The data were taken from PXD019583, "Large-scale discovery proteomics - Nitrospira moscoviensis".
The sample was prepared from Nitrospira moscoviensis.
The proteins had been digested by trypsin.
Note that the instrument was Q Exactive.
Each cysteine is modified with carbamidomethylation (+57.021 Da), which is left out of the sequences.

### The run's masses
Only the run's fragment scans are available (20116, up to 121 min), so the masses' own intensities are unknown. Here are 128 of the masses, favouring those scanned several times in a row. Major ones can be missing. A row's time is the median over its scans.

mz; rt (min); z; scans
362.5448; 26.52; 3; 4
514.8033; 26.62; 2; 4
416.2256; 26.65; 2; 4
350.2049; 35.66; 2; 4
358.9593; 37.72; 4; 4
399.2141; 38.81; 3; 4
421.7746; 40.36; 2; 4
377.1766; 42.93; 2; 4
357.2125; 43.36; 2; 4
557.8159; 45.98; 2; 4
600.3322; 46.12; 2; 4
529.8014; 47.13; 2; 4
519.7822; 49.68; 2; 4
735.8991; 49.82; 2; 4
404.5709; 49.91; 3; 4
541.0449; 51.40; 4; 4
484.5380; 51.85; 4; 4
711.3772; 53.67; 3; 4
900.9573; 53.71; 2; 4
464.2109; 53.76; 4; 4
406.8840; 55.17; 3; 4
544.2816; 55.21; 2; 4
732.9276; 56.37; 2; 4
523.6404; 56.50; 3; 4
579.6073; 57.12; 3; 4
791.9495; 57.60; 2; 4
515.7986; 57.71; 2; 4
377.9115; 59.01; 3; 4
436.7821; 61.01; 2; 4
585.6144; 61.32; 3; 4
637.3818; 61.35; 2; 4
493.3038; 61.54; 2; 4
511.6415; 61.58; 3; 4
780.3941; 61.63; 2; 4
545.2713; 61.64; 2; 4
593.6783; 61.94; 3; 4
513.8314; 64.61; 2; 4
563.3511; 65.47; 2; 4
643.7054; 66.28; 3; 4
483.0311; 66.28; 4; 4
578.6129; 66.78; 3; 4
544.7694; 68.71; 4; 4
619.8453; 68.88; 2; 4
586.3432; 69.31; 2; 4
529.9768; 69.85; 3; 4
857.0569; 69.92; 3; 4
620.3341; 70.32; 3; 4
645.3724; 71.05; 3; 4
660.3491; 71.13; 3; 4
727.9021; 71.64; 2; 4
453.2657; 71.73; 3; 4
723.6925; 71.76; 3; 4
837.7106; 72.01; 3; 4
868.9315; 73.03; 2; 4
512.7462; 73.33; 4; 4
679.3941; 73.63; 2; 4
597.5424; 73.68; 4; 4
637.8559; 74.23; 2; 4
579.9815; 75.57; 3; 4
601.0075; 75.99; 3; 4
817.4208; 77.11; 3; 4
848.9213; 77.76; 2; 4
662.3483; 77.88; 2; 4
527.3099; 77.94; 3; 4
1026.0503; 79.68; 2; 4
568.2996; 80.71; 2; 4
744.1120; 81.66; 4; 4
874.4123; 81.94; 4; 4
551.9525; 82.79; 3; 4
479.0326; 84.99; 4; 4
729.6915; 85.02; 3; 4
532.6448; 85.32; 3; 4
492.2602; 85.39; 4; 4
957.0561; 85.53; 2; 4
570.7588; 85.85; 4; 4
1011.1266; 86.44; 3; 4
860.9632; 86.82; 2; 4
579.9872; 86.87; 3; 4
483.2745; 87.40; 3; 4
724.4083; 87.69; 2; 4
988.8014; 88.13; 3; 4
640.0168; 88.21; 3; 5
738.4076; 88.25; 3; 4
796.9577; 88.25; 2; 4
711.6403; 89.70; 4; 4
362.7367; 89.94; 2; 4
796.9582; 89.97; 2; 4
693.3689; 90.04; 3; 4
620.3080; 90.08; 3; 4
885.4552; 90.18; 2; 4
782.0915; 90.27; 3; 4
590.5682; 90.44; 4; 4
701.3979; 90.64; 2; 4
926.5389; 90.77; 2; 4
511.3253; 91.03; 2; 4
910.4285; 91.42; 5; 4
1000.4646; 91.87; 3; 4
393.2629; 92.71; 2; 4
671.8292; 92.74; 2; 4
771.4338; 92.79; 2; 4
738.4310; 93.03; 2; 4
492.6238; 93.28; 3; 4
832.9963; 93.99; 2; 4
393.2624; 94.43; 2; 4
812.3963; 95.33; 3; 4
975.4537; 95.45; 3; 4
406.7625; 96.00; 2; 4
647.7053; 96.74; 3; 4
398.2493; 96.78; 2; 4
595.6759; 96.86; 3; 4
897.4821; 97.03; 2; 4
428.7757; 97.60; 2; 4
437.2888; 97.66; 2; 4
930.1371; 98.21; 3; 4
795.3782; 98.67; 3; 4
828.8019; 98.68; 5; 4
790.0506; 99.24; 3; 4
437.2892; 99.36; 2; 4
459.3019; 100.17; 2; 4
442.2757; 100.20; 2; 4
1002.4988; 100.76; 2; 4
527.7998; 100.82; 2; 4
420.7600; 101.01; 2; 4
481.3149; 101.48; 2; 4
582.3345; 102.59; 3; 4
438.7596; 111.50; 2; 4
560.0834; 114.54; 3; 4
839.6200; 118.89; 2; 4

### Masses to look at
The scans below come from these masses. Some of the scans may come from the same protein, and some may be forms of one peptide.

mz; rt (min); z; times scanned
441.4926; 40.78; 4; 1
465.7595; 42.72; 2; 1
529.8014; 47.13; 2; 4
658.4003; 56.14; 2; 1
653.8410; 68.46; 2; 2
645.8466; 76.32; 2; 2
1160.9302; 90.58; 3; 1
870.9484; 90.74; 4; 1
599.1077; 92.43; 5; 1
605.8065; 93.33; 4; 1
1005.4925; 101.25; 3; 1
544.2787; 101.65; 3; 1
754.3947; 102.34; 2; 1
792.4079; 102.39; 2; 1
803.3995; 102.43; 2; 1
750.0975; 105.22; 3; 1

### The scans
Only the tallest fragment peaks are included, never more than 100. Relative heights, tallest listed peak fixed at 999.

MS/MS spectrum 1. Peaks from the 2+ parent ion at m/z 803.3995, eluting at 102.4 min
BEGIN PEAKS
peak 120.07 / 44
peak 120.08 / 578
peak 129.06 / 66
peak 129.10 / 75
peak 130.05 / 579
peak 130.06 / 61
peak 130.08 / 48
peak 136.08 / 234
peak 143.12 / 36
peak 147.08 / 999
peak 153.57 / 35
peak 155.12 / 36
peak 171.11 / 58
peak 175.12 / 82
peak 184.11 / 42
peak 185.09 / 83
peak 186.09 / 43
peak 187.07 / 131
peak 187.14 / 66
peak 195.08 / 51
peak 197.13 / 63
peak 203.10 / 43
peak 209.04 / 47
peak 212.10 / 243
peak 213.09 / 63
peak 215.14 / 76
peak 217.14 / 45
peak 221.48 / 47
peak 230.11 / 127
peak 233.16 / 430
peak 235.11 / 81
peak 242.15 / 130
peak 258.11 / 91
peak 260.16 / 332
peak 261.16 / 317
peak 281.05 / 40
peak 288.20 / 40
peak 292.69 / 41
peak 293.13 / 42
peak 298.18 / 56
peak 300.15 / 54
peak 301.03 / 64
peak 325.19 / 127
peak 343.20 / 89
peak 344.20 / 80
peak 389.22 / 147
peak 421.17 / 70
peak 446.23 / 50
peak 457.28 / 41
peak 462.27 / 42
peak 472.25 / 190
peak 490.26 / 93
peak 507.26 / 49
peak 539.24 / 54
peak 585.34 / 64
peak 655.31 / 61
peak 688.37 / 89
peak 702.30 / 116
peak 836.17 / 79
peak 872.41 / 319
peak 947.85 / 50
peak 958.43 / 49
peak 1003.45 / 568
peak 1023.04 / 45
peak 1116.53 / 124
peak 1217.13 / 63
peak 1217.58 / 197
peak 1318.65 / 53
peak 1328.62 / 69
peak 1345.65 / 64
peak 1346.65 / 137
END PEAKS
Fragment ions:
- 147.08: y1
- 260.16: y2
- 539.24: y5
- 702.30: y6
- 872.41: y8
- 1003.45: y9
- 1116.53: y10
- 1217.58: y11
- 1345.65: y12
- 261.16: b2
- 389.22: b3
- 490.26: b4
- 1346.65: b12
- 129.06: y1-H2O
- 130.05: y1-NH3
- 242.15: y2-H2O
- 472.25: b4-H2O
- 585.34: b5-H2O
- 1328.62: b12-H2O
- 233.16: a2
- 462.27: a4
- 1318.65: a12
- 143.12: internal-GI-CO
- 171.11: internal-GI
- 187.14: internal-TI-CO
- 197.13: internal-TI-H2O
- 212.10: internal-QT-H2O
- 215.14: internal-TI
- 230.11: internal-QT
- 235.11: internal-YA
- 325.19: internal-LQT-H2O
- 343.20: internal-LQT
- 120.08: Imm-F
- 136.08: Imm-Y
Matches:
1. FLQTIMGIYAGEIQ and a sodium ion in place of a proton (+21.982 Da), position not fixed by the fragments: fairly confident, 90%
Protein: fructose-bisphosphate aldolase (fbaB, A0A0K2GFX6)

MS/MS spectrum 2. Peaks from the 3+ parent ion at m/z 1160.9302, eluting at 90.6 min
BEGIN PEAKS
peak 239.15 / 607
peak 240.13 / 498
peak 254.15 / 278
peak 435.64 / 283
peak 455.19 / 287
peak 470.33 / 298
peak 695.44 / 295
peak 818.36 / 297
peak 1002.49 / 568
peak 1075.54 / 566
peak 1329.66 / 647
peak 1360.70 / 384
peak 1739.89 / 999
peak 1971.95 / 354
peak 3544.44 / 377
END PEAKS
Fragment ions:
- 1002.49: y8
- 1329.66: y11
- 1739.89: b15
- 239.15: b2-H2O
- 240.13: b2-NH3
Matches:
1. QKPPFYPTDFGLYGKPTLVNNVETLCNIPR as its M+2 isotope: tentative, 60%
Protein: NADH-quinone oxidoreductase, subunit F (nuoF, A0A0K2GHL7), if the peptide is right

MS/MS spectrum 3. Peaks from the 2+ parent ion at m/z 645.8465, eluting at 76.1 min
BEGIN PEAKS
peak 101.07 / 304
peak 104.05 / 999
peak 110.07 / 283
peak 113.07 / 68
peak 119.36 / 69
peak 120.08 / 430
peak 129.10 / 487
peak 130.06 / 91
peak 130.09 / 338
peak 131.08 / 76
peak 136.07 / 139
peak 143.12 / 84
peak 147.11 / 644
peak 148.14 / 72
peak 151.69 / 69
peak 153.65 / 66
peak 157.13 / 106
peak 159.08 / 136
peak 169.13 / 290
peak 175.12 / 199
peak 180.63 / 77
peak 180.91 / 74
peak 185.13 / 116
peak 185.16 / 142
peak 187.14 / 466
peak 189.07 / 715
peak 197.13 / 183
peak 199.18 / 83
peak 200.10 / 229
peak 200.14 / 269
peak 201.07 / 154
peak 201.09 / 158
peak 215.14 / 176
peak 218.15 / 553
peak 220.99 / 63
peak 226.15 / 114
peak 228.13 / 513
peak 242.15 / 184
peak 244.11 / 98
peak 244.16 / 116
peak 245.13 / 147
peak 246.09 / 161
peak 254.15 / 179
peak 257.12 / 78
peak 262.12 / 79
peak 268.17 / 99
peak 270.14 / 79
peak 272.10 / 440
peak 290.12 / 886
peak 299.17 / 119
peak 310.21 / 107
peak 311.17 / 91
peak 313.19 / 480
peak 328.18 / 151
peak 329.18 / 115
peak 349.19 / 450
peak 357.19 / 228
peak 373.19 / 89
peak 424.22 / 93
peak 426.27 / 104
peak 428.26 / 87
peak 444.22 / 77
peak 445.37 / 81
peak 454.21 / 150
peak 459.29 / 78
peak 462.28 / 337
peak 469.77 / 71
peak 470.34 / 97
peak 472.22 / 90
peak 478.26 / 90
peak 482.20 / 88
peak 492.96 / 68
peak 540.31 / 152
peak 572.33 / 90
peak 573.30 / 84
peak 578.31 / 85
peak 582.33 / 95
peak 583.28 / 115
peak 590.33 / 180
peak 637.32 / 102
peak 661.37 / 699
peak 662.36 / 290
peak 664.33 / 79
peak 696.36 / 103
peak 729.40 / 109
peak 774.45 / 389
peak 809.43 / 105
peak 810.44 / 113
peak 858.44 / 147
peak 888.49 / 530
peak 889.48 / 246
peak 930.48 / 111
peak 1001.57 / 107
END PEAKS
Fragment ions:
- 147.11: y1
- 218.15: y2
- 349.19: y3
- 462.28: y4
- 590.33: y5
- 661.37: y6
- 774.45: y7
- 888.49: y8
- 1001.57: y9
- 189.07: b2
- 290.12: b3
- 129.10: y1-H2O
- 130.09: y1-NH3
- 200.14: y2-H2O
- 573.30: y5-NH3
- 272.10: b3-H2O
- 262.12: a3
- 299.17: internal-NLA
- 311.17: internal-TLN-H2O
- 313.19: internal-LAQ
- 329.18: internal-TLN
- 373.19: internal-QLM
- 426.27: internal-LAQL
- 101.07: Imm-Q
- 104.05: Imm-M
Matches:
1. MGTLNLAQLMAK: confident, 99%
Protein: NADH-quinone oxidoreductase, subunit F (nuoF, A0A0K2GHL7)

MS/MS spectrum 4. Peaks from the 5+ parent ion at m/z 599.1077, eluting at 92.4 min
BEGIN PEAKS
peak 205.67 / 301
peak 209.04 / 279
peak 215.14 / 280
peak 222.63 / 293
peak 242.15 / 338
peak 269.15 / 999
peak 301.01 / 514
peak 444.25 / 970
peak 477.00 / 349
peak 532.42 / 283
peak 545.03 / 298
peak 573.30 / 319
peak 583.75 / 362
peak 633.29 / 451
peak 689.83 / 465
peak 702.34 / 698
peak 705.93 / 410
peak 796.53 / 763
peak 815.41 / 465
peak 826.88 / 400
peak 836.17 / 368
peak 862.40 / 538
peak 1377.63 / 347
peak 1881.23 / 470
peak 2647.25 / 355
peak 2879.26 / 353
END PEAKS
Fragment ions:
- 444.25: y4
- 222.63: y4^2+
- 573.30: y5
- 702.34: y6
- 815.41: y7
- 633.29: b12^2+
- 689.83: b13^2+
Matches:
1. DGHSHPAHISPEIMAAALAGIVIEEPATR as its M+1 isotope: tentative, 60%
Protein: Uncharacterized protein (NITMOv2_4758, A0A0K2GKH1), if the peptide is right

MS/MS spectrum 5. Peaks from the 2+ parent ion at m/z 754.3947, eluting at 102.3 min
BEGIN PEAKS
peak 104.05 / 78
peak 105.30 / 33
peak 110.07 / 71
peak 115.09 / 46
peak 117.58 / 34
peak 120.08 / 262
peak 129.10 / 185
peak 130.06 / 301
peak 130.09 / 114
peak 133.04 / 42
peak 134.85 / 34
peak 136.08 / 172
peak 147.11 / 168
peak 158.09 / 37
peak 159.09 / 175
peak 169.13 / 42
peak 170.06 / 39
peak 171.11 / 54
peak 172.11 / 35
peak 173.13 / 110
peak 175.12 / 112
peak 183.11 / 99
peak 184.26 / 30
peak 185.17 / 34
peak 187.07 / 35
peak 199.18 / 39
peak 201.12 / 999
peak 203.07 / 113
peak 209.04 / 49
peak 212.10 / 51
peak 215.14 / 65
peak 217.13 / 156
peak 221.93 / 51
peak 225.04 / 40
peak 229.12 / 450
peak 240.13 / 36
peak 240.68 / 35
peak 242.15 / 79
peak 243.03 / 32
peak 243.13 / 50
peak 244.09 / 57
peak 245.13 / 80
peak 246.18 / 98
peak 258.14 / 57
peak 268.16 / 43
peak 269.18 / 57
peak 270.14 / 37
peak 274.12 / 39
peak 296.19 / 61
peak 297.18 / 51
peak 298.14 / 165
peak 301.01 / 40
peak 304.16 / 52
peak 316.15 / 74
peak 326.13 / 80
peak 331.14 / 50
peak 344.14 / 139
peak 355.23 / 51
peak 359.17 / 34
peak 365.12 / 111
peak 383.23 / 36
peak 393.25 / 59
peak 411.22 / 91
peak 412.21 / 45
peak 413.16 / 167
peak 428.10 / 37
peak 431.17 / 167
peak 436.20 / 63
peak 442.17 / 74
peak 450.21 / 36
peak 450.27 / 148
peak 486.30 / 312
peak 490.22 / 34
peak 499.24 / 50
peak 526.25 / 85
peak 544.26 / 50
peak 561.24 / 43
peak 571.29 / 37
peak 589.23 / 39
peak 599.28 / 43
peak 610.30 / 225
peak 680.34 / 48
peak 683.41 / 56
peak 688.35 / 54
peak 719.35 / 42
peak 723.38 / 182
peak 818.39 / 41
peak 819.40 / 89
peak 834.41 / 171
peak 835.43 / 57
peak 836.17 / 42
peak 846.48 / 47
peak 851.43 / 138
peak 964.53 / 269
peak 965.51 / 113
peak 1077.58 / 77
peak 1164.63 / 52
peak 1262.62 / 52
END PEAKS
Fragment ions:
- 147.11: y1
- 246.18: y2
- 393.25: y3
- 450.27: y4
- 610.30: y5
- 723.38: y6
- 851.43: y7
- 964.53: y8
- 1164.63: y10
- 229.12: b2
- 344.14: b3
- 431.17: b4
- 544.26: b5
- 129.10: y1-H2O
- 130.09: y1-NH3
- 834.41: y7-NH3
- 326.13: b3-H2O
- 413.16: b4-H2O
- 526.25: b5-H2O
- 201.12: a2
- 316.15: a3
- 203.07: internal-DS
- 242.15: internal-LQ
- 274.12: internal-LC
- 304.16: internal-GFV
- 331.14: internal-LCG
- 355.23: internal-LLQ
- 365.12: internal-CGF
- 120.08: Imm-F
- 133.04: Imm-C(cam)
Matches:
1. DLDSLLQLCGFVK: confident, 99%
Protein: NADH-quinone oxidoreductase, subunit F (nuoF, A0A0K2GHL7)

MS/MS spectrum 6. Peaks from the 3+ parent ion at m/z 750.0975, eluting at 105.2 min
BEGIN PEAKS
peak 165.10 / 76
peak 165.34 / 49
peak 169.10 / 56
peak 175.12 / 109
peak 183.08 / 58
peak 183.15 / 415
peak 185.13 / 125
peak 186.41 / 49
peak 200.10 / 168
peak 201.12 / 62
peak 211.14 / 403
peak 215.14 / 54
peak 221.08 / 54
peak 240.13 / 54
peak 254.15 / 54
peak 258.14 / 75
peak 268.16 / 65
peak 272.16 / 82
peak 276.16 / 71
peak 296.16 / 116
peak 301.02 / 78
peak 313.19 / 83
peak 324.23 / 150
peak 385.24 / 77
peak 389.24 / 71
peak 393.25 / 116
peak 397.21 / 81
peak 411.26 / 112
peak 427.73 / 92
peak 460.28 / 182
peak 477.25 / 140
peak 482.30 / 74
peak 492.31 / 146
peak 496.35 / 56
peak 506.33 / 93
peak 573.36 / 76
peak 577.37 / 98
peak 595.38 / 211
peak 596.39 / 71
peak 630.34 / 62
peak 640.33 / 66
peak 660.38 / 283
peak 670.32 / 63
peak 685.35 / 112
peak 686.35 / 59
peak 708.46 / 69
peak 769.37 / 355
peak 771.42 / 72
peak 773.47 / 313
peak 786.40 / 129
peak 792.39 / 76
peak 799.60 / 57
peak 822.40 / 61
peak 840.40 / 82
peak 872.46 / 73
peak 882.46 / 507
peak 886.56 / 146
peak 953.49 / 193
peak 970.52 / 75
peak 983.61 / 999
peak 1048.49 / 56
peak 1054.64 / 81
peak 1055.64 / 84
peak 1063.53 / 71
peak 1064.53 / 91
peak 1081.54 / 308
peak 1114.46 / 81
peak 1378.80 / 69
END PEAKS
Fragment ions:
- 276.16: y2
- 389.24: y3
- 460.28: y4
- 573.36: y5
- 660.38: y6
- 773.47: y7
- 886.56: y8
- 983.61: y9
- 492.31: y9^2+
- 1054.64: y10
- 183.08: b2
- 296.16: b3
- 397.21: b4
- 640.33: b6
- 769.37: b7
- 882.46: b8
- 953.49: b9
- 477.25: b9^2+
- 1081.54: b10
- 258.14: y2-H2O
- 1063.53: b10-H2O
- 1064.53: b10-NH3
- 268.16: a3
- 169.10: internal-AP
- 183.15: internal-PL-CO
- 185.13: internal-AL
- 200.10: internal-AQ
- 201.12: internal-LS
- 211.14: internal-PL
- 215.14: internal-LT
- 254.15: internal-SLA-H2O
- 272.16: internal-SLA
- 313.19: internal-IAQ
- 324.23: internal-PLL
- 385.24: internal-LSLA
- 411.26: internal-PLLS
- 595.38: internal-PLLSLA
- 1055.64: y10 isotope
Matches:
1. [Gln->pyro-Glu]-QALTDKEIAQLAPLLSLALEK: confident, 99%
Protein: Uncharacterized protein (NITMOv2_4758, A0A0K2GKH1)

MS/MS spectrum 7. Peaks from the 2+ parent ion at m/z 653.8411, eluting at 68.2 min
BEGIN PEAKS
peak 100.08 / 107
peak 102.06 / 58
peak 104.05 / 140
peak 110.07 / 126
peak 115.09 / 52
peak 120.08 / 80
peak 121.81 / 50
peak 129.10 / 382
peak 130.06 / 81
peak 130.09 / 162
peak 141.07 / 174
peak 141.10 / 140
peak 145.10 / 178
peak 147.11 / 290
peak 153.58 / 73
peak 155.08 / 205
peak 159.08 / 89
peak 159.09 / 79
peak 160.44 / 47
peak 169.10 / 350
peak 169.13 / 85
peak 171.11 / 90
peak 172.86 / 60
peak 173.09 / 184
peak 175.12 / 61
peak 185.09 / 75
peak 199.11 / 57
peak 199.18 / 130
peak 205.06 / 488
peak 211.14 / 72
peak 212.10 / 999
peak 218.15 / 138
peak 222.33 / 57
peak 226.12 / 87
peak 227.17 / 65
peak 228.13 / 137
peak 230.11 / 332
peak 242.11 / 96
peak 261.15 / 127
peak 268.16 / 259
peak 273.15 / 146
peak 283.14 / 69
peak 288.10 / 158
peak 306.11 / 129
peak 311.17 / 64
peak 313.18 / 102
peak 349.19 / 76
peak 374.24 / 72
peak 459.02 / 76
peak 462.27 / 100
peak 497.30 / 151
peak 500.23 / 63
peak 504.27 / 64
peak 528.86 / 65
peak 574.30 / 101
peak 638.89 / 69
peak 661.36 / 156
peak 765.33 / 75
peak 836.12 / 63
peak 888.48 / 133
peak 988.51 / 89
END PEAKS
Against scan 3, the neutral mass is about 15.99 Da heavier. Shared peaks include that scan's y1, y2, y3, y4 and y6. Moved by the same mass: scan 3's b2 to 205.06, b3 to 306.11.
Fragment ions:
- 147.11: y1
- 218.15: y2
- 349.19: y3
- 462.27: y4
- 661.36: y6
- 205.06: b2
- 306.11: b3
- 129.10: y1-H2O
- 130.09: y1-NH3
- 141.07: b2-CH4SO
- 242.11: b3-CH4SO
- 288.10: b3-H2O
- 313.18: internal-LAQ
- 104.05: Imm-M
Matches:
1. M[Oxidation]GTLNLAQLMAK: confident, 99%
Protein: NADH-quinone oxidoreductase, subunit F (nuoF, A0A0K2GHL7)

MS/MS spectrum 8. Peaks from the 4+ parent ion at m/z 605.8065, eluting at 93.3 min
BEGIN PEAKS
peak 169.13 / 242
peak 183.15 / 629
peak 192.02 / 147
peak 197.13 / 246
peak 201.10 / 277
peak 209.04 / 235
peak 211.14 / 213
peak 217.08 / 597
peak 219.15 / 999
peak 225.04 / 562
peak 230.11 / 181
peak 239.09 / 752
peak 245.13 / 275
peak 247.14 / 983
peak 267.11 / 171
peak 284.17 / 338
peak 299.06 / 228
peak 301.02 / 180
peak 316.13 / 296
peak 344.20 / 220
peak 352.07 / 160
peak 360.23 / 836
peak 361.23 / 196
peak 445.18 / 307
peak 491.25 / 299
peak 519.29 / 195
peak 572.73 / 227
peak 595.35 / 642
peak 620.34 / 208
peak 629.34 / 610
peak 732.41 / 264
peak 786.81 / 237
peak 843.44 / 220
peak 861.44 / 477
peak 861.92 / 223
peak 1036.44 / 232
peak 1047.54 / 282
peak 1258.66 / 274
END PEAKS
Fragment ions:
- 284.17: y2
- 595.35: y5
- 732.41: y6
- 1047.54: y8
- 629.34: y10^2+
- 247.14: b2
- 360.23: b3
- 843.44: y7-H2O
- 219.15: a2
- 183.15: internal-PL-CO
- 211.14: internal-PL
- 217.08: internal-SE
- 245.13: internal-LM
- 267.11: internal-EH
- 316.13: internal-PMS
Matches:
1. FVLMPMSELDPLWEHPTLHK: fairly confident, 90%
Protein: 2-amino-4-hydroxy-6-hydroxymethyldihydropteridine pyrophosphokinase (folK, A0A0K2G7E5)

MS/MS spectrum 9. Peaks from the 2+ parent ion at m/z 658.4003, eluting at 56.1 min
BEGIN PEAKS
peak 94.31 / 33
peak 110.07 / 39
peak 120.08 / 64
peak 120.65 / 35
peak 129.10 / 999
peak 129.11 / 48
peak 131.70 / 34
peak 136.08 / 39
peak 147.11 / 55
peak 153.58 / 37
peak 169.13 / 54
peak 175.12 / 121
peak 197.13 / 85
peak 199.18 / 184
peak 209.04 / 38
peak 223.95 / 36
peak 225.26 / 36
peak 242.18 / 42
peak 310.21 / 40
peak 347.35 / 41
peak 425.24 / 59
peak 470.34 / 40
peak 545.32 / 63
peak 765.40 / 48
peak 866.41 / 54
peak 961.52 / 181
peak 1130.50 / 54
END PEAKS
Fragment ions:
- 147.11: y1
- 765.40: y7
- 961.52: y9
- 545.32: y10^2+
- 129.10: y1-H2O
- 199.18: a2
- 310.21: internal-PVL
- 425.24: internal-PVLD
- 120.08: Imm-F
Matches:
1. LIKPVLDAFTAK: fairly confident, 90%
Protein: ABC transporter, periplasmic binding component, putative Fe3+ transport system (NITMOv2_0915, A0A0K2G903)

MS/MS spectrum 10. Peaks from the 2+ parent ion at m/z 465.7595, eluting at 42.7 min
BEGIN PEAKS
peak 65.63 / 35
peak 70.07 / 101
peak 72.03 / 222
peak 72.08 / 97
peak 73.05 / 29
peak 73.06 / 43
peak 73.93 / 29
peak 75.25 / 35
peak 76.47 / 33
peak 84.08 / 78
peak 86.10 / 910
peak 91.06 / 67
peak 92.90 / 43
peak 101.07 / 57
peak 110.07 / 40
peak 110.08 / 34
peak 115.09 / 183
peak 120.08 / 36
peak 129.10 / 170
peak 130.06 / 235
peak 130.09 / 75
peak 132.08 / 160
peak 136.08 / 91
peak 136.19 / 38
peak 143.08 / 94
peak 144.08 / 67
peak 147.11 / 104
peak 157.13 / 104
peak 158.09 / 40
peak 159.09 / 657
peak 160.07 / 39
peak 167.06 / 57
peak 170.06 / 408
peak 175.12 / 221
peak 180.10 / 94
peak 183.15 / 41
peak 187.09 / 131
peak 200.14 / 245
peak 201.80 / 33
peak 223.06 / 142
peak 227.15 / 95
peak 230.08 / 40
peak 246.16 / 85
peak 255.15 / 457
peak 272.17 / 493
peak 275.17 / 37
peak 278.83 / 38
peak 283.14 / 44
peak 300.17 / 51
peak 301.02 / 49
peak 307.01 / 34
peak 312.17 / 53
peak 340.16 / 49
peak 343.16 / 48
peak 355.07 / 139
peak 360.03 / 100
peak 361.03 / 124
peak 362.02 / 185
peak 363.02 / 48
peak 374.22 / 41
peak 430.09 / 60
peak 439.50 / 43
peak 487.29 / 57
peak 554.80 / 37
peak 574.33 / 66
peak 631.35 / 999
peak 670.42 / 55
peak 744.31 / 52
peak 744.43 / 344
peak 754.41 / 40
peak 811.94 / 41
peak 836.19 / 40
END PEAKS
Fragment ions:
- 175.12: y1
- 246.16: y2
- 487.29: y4
- 574.33: y5
- 631.35: y6
- 744.43: y7
- 300.17: b2
- 158.09: y1-NH3
- 272.17: a2
- 86.10: Imm-L/I
- 101.07: Imm-Q
- 159.09: Imm-W
Matches:
1. WLGSLQAR: confident, 99%
Protein: Uncharacterized protein (NITMOv2_2076, A0A0K2GC19)

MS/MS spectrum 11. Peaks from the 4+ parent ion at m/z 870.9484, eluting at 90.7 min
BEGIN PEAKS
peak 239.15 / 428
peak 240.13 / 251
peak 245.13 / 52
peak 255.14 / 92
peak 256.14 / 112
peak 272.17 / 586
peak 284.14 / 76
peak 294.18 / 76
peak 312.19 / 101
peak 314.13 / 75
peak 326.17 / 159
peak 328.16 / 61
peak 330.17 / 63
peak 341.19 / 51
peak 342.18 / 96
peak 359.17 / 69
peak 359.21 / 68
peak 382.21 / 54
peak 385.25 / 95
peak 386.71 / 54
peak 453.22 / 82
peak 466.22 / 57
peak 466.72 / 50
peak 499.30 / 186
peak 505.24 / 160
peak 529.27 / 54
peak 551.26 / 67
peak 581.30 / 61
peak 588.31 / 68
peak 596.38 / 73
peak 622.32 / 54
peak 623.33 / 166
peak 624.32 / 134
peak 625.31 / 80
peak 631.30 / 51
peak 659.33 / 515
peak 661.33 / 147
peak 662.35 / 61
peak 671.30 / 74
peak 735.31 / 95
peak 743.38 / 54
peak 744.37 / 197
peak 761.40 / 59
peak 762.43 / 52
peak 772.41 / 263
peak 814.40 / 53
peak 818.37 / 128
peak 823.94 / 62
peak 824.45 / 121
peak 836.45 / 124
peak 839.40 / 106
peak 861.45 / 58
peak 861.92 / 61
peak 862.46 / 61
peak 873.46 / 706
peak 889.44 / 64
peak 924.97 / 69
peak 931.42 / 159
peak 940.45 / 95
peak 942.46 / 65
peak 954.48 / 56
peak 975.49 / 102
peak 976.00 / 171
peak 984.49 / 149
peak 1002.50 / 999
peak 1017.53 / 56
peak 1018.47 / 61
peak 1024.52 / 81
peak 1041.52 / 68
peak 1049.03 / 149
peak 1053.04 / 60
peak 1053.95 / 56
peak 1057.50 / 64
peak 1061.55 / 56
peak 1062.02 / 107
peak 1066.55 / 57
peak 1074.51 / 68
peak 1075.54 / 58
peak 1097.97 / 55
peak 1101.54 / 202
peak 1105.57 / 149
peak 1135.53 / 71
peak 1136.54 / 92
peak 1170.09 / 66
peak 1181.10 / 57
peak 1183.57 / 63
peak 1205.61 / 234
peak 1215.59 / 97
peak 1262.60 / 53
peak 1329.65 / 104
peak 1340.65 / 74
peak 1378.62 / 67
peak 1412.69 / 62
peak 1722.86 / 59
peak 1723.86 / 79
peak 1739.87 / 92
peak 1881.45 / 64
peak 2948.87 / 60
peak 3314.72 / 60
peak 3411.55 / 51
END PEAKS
Fragment ions:
- 272.17: y2
- 385.25: y3
- 499.30: y4
- 659.33: y5
- 330.17: y5^2+
- 772.41: y6
- 386.71: y6^2+
- 873.46: y7
- 1002.50: y8
- 1101.54: y9
- 1215.59: y10
- 1329.65: y11
- 623.33: y16^3+
- 761.40: b6
- 1074.51: b9
- 1739.87: b15
- 255.14: y2-NH3
- 984.49: y8-H2O
- 239.15: b2-H2O
- 240.13: b2-NH3
- 581.30: b5-NH3
- 743.38: b6-H2O
- 744.37: b6-NH3
- 942.46: b8-NH3
- 1057.50: b9-NH3
- 631.30: b11-NH3^2+
- 1722.86: b15-NH3
- 861.45: b15-H2O^2+
- 861.92: b15-NH3^2+
- 1017.53: b18-NH3^2+
- 1066.55: b19-H2O^2+
- 1181.10: b21-NH3^2+
- 245.13: internal-PF
- 294.18: internal-PTL-H2O
- 312.19: internal-PTL
- 314.13: internal-PTD
- 328.16: internal-VNN
- 342.18: internal-PPF
- 505.24: internal-PPFY
- 1723.86: b15-NH3 isotope
Matches:
1. QKPPFYPTDFGLYGKPTLVNNVETLCNIPR as its M+2 isotope: fairly confident, 85%
Protein: NADH-quinone oxidoreductase, subunit F (nuoF, A0A0K2GHL7)

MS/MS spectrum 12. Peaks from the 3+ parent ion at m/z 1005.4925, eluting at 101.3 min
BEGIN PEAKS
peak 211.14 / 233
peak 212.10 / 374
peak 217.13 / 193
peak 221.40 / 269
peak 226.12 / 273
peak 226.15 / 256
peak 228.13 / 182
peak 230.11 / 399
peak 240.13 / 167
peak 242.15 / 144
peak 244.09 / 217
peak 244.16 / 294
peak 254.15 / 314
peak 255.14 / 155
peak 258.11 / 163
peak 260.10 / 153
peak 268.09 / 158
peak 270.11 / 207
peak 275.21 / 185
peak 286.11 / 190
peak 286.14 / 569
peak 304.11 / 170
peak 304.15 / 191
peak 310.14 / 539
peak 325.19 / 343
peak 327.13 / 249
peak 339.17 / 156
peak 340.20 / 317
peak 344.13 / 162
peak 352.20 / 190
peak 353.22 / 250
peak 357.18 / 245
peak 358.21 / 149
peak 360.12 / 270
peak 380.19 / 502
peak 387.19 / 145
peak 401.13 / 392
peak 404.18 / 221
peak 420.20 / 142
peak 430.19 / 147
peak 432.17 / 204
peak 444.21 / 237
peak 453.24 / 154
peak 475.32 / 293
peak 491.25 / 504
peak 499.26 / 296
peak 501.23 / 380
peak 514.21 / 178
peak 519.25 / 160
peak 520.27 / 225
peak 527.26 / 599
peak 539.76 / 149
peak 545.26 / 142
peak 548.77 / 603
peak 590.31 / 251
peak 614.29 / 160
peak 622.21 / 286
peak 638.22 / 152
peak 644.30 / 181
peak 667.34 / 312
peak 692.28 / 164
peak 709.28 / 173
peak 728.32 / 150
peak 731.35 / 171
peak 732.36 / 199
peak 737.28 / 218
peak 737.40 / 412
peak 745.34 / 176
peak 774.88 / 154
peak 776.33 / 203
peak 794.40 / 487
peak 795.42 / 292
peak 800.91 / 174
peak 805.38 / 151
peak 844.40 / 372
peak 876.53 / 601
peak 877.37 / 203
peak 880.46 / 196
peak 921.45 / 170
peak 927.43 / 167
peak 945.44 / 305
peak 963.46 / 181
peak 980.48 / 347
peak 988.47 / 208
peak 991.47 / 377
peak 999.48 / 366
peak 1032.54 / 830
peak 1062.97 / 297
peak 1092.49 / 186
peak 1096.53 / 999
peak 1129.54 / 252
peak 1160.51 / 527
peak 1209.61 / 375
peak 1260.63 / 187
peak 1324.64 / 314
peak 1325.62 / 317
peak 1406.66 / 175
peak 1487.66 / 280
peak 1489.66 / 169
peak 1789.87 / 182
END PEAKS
Fragment ions:
- 275.21: y2
- 475.32: y4
- 999.48: y8
- 1096.53: y9
- 548.77: y9^2+
- 1209.61: y10
- 1324.64: y11
- 1032.54: y9-CH4SO
- 539.76: y9-H2O^2+
- 774.88: y13-NH3^2+
Matches:
1. AVFPGGPAFSMVTADQLDLPM[Oxidation]DFDSLKK as its M+1 isotope: tentative, 60%
Protein: NADH-quinone oxidoreductase, subunit F (nuoF, A0A0K2GHL7), if the peptide is right

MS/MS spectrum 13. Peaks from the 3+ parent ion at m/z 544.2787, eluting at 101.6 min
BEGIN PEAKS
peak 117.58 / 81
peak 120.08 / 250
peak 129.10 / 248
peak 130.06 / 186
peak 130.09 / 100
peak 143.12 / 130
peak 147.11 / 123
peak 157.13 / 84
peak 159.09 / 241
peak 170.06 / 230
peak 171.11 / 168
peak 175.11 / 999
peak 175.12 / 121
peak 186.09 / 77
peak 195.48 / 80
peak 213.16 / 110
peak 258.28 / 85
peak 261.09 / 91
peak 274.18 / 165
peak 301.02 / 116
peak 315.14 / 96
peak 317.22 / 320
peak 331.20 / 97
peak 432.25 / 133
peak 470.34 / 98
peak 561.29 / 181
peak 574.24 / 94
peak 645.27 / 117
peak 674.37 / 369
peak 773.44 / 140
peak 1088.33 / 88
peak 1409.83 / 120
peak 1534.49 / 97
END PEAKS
Fragment ions:
- 147.11: y1
- 317.22: y3
- 432.25: y4
- 561.29: y5
- 674.37: y6
- 773.44: y7
- 574.24: b5
- 645.27: b6
- 129.10: y1-H2O
- 130.09: y1-NH3
- 159.09: Imm-W
Matches:
1. AGMWQAAAAVLEDGLK: confident, 99%
Protein: Uncharacterized protein (NITMOv2_2076, A0A0K2GC19)

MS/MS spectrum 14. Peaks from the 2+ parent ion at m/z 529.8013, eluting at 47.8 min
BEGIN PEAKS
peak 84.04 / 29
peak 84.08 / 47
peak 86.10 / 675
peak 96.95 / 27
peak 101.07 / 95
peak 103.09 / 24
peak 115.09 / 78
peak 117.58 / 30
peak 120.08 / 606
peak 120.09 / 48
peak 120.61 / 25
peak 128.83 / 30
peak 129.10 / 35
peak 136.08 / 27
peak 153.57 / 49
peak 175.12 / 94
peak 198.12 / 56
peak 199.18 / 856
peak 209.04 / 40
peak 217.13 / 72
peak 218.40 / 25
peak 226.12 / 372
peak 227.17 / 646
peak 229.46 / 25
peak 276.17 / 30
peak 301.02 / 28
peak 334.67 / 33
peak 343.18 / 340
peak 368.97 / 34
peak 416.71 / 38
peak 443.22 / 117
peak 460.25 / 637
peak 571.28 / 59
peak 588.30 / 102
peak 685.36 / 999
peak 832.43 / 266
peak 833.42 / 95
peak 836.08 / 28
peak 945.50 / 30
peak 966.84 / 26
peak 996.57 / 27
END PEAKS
Fragment ions:
- 175.12: y1
- 276.17: y2
- 460.25: y4
- 588.30: y5
- 685.36: y6
- 343.18: y6^2+
- 832.43: y7
- 416.71: y7^2+
- 945.50: y8
- 227.17: b2
- 443.22: y4-NH3
- 571.28: y5-NH3
- 334.67: y6-NH3^2+
- 199.18: a2
- 198.12: internal-PQ-CO
- 226.12: internal-PQ
- 84.04: Imm-Q-NH3
- 86.10: Imm-L/I
- 101.07: Imm-Q
- 120.08: Imm-F
Matches:
1. LLFPQPSTR: confident, 99%
Protein: 2-amino-4-hydroxy-6-hydroxymethyldihydropteridine pyrophosphokinase (folK, A0A0K2G7E5)

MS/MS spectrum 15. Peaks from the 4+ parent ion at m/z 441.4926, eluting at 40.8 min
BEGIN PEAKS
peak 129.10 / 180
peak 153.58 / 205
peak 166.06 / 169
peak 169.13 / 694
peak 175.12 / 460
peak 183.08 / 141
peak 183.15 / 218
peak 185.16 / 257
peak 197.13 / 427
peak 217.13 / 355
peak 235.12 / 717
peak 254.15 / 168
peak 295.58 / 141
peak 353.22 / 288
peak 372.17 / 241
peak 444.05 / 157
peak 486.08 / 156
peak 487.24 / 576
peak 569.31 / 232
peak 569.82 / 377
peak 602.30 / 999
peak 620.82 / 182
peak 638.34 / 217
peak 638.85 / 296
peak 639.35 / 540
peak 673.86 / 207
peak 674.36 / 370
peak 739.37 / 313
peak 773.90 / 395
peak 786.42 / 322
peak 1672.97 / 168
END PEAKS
Fragment ions:
- 175.12: y1
- 602.30: y6
- 739.37: y7
- 487.24: y9^2+
- 620.82: y12^2+
- 254.15: internal-GVP
- 353.22: internal-GVPV
- 372.17: internal-PHH
Matches:
1. AGVPVVGPLPHHPGMAAR: fairly confident, 90%
Protein: ATP-dependent dethiobiotin synthetase BioD (bioD, A0A0K2GD19)

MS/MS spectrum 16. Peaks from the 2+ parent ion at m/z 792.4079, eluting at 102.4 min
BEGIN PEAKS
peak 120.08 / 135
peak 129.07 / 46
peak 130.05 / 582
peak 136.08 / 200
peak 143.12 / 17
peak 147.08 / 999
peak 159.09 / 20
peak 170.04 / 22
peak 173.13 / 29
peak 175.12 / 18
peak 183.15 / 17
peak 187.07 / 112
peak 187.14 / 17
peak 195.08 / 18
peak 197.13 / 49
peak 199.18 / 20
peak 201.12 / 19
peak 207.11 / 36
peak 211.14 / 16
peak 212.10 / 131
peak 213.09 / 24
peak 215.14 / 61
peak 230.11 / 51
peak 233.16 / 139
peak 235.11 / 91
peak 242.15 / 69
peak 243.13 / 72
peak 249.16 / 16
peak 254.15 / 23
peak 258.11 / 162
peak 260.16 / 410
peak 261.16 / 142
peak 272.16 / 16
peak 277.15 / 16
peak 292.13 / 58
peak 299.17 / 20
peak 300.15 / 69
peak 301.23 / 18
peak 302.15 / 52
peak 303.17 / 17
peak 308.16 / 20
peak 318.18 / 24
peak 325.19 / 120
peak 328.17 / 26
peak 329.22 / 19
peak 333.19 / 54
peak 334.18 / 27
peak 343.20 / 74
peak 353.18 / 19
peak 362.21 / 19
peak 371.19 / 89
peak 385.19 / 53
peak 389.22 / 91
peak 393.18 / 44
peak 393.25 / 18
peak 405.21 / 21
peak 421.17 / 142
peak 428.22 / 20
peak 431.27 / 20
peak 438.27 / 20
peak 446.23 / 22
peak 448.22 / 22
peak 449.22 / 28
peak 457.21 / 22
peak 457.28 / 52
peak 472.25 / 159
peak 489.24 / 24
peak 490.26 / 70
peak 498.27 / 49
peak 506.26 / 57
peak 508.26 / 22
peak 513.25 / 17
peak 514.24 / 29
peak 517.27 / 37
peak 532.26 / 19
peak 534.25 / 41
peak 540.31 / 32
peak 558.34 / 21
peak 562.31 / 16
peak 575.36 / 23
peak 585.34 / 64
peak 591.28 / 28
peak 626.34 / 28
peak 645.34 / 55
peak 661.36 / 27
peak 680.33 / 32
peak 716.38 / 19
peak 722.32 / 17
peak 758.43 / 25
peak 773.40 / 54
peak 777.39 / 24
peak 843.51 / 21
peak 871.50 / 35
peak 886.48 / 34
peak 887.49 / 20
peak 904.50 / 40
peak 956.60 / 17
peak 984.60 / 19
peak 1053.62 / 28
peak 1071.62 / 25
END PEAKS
Against scan 1, the neutral mass is about 21.98 Da lighter. Shared peaks include scan 1's b2, b3, b4, y1 and y2. Shifted by that mass: scan 1's y6 to 680.33.
Fragment ions:
- 147.08: y1
- 260.16: y2
- 446.23: y4
- 680.33: y6
- 261.16: b2
- 389.22: b3
- 490.26: b4
- 904.50: b8
- 129.07: y1-H2O
- 130.05: y1-NH3
- 242.15: y2-H2O
- 243.13: y2-NH3
- 371.19: y3-H2O
- 428.22: y4-H2O
- 472.25: b4-H2O
- 585.34: b5-H2O
- 716.38: b6-H2O
- 773.40: b7-H2O
- 886.48: b8-H2O
- 233.16: a2
- 187.07: internal-GE
- 187.14: internal-TI-CO
- 197.13: internal-TI-H2O
- 207.11: internal-YA-CO
- 212.10: internal-QT-H2O
- 215.14: internal-TI
- 230.11: internal-QT
- 235.11: internal-YA
- 249.16: internal-IY-CO
- 258.11: internal-AGE
- 277.15: internal-IY
- 292.13: internal-YAG
- 300.15: internal-GEI
- 302.15: internal-IMG
- 325.19: internal-LQT-H2O
- 334.18: internal-GIY
- 343.20: internal-LQT
- 405.21: internal-GIYA
- 421.17: internal-YAGE
- 120.08: Imm-F
- 136.08: Imm-Y
Matches:
1. FLQTIMGIYAGEIQ: confident, 99%
Protein: fructose-bisphosphate aldolase (fbaB, A0A0K2GFX6)

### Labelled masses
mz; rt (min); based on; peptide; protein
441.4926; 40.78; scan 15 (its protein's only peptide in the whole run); AGVPVVGPLPHHPGMAAR; bioD (rests on one peptide)
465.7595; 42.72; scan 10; WLGSLQAR; Uncharacterized protein (A0A0K2GC19)
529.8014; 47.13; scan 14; LLFPQPSTR; folK
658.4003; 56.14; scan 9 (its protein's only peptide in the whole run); LIKPVLDAFTAK; ABC transporter, periplasmic binding component, putative Fe3+ transport system (A0A0K2G903) (rests on one peptide)
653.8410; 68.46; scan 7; M[Oxidation]GTLNLAQLMAK; nuoF
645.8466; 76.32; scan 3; MGTLNLAQLMAK; nuoF
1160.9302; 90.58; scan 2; QKPPFYPTDFGLYGKPTLVNNVETLCNIPR as its M+2 isotope (uncertain); nuoF, if the peptide is right
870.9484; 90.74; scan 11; QKPPFYPTDFGLYGKPTLVNNVETLCNIPR as its M+2 isotope; nuoF
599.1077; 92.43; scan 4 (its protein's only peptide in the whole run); DGHSHPAHISPEIMAAALAGIVIEEPATR as its M+1 isotope (uncertain); Uncharacterized protein (A0A0K2GKH1), if the peptide is right (rests on one peptide)
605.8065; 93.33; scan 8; FVLMPMSELDPLWEHPTLHK; folK
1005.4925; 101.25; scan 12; AVFPGGPAFSMVTADQLDLPM[Oxidation]DFDSLKK as its M+1 isotope (uncertain); nuoF, if the peptide is right
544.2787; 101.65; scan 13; AGMWQAAAAVLEDGLK; Uncharacterized protein (A0A0K2GC19)
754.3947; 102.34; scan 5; DLDSLLQLCGFVK; nuoF
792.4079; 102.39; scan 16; FLQTIMGIYAGEIQ; fbaB
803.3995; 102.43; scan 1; FLQTIMGIYAGEIQ with a sodium ion in place of a proton (+21.982 Da) (unlocalised); fbaB
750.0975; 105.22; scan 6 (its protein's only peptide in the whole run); [Gln->pyro-Glu]-QALTDKEIAQLAPLLSLALEK; Uncharacterized protein (A0A0K2GKH1) (rests on one peptide)

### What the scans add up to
- Scans 3, 5, 7 and 11: 3 peptides of NADH-quinone oxidoreductase, subunit F (nuoF, A0A0K2GHL7). These scans cover residues 192-221, 353-364 and 374-386 of its 430 residues. Scans 2 and 12 may belong here too.
- Scans 8 and 14: 2 peptides of 2-amino-4-hydroxy-6-hydroxymethyldihydropteridine pyrophosphokinase (folK, A0A0K2G7E5). These scans cover residues 127-146 and 163-171 of its 184 residues.
- Scans 10 and 13: 2 peptides of Uncharacterized protein (NITMOv2_2076, A0A0K2GC19). These scans cover residues 40-55 and 202-209 of its 222 residues.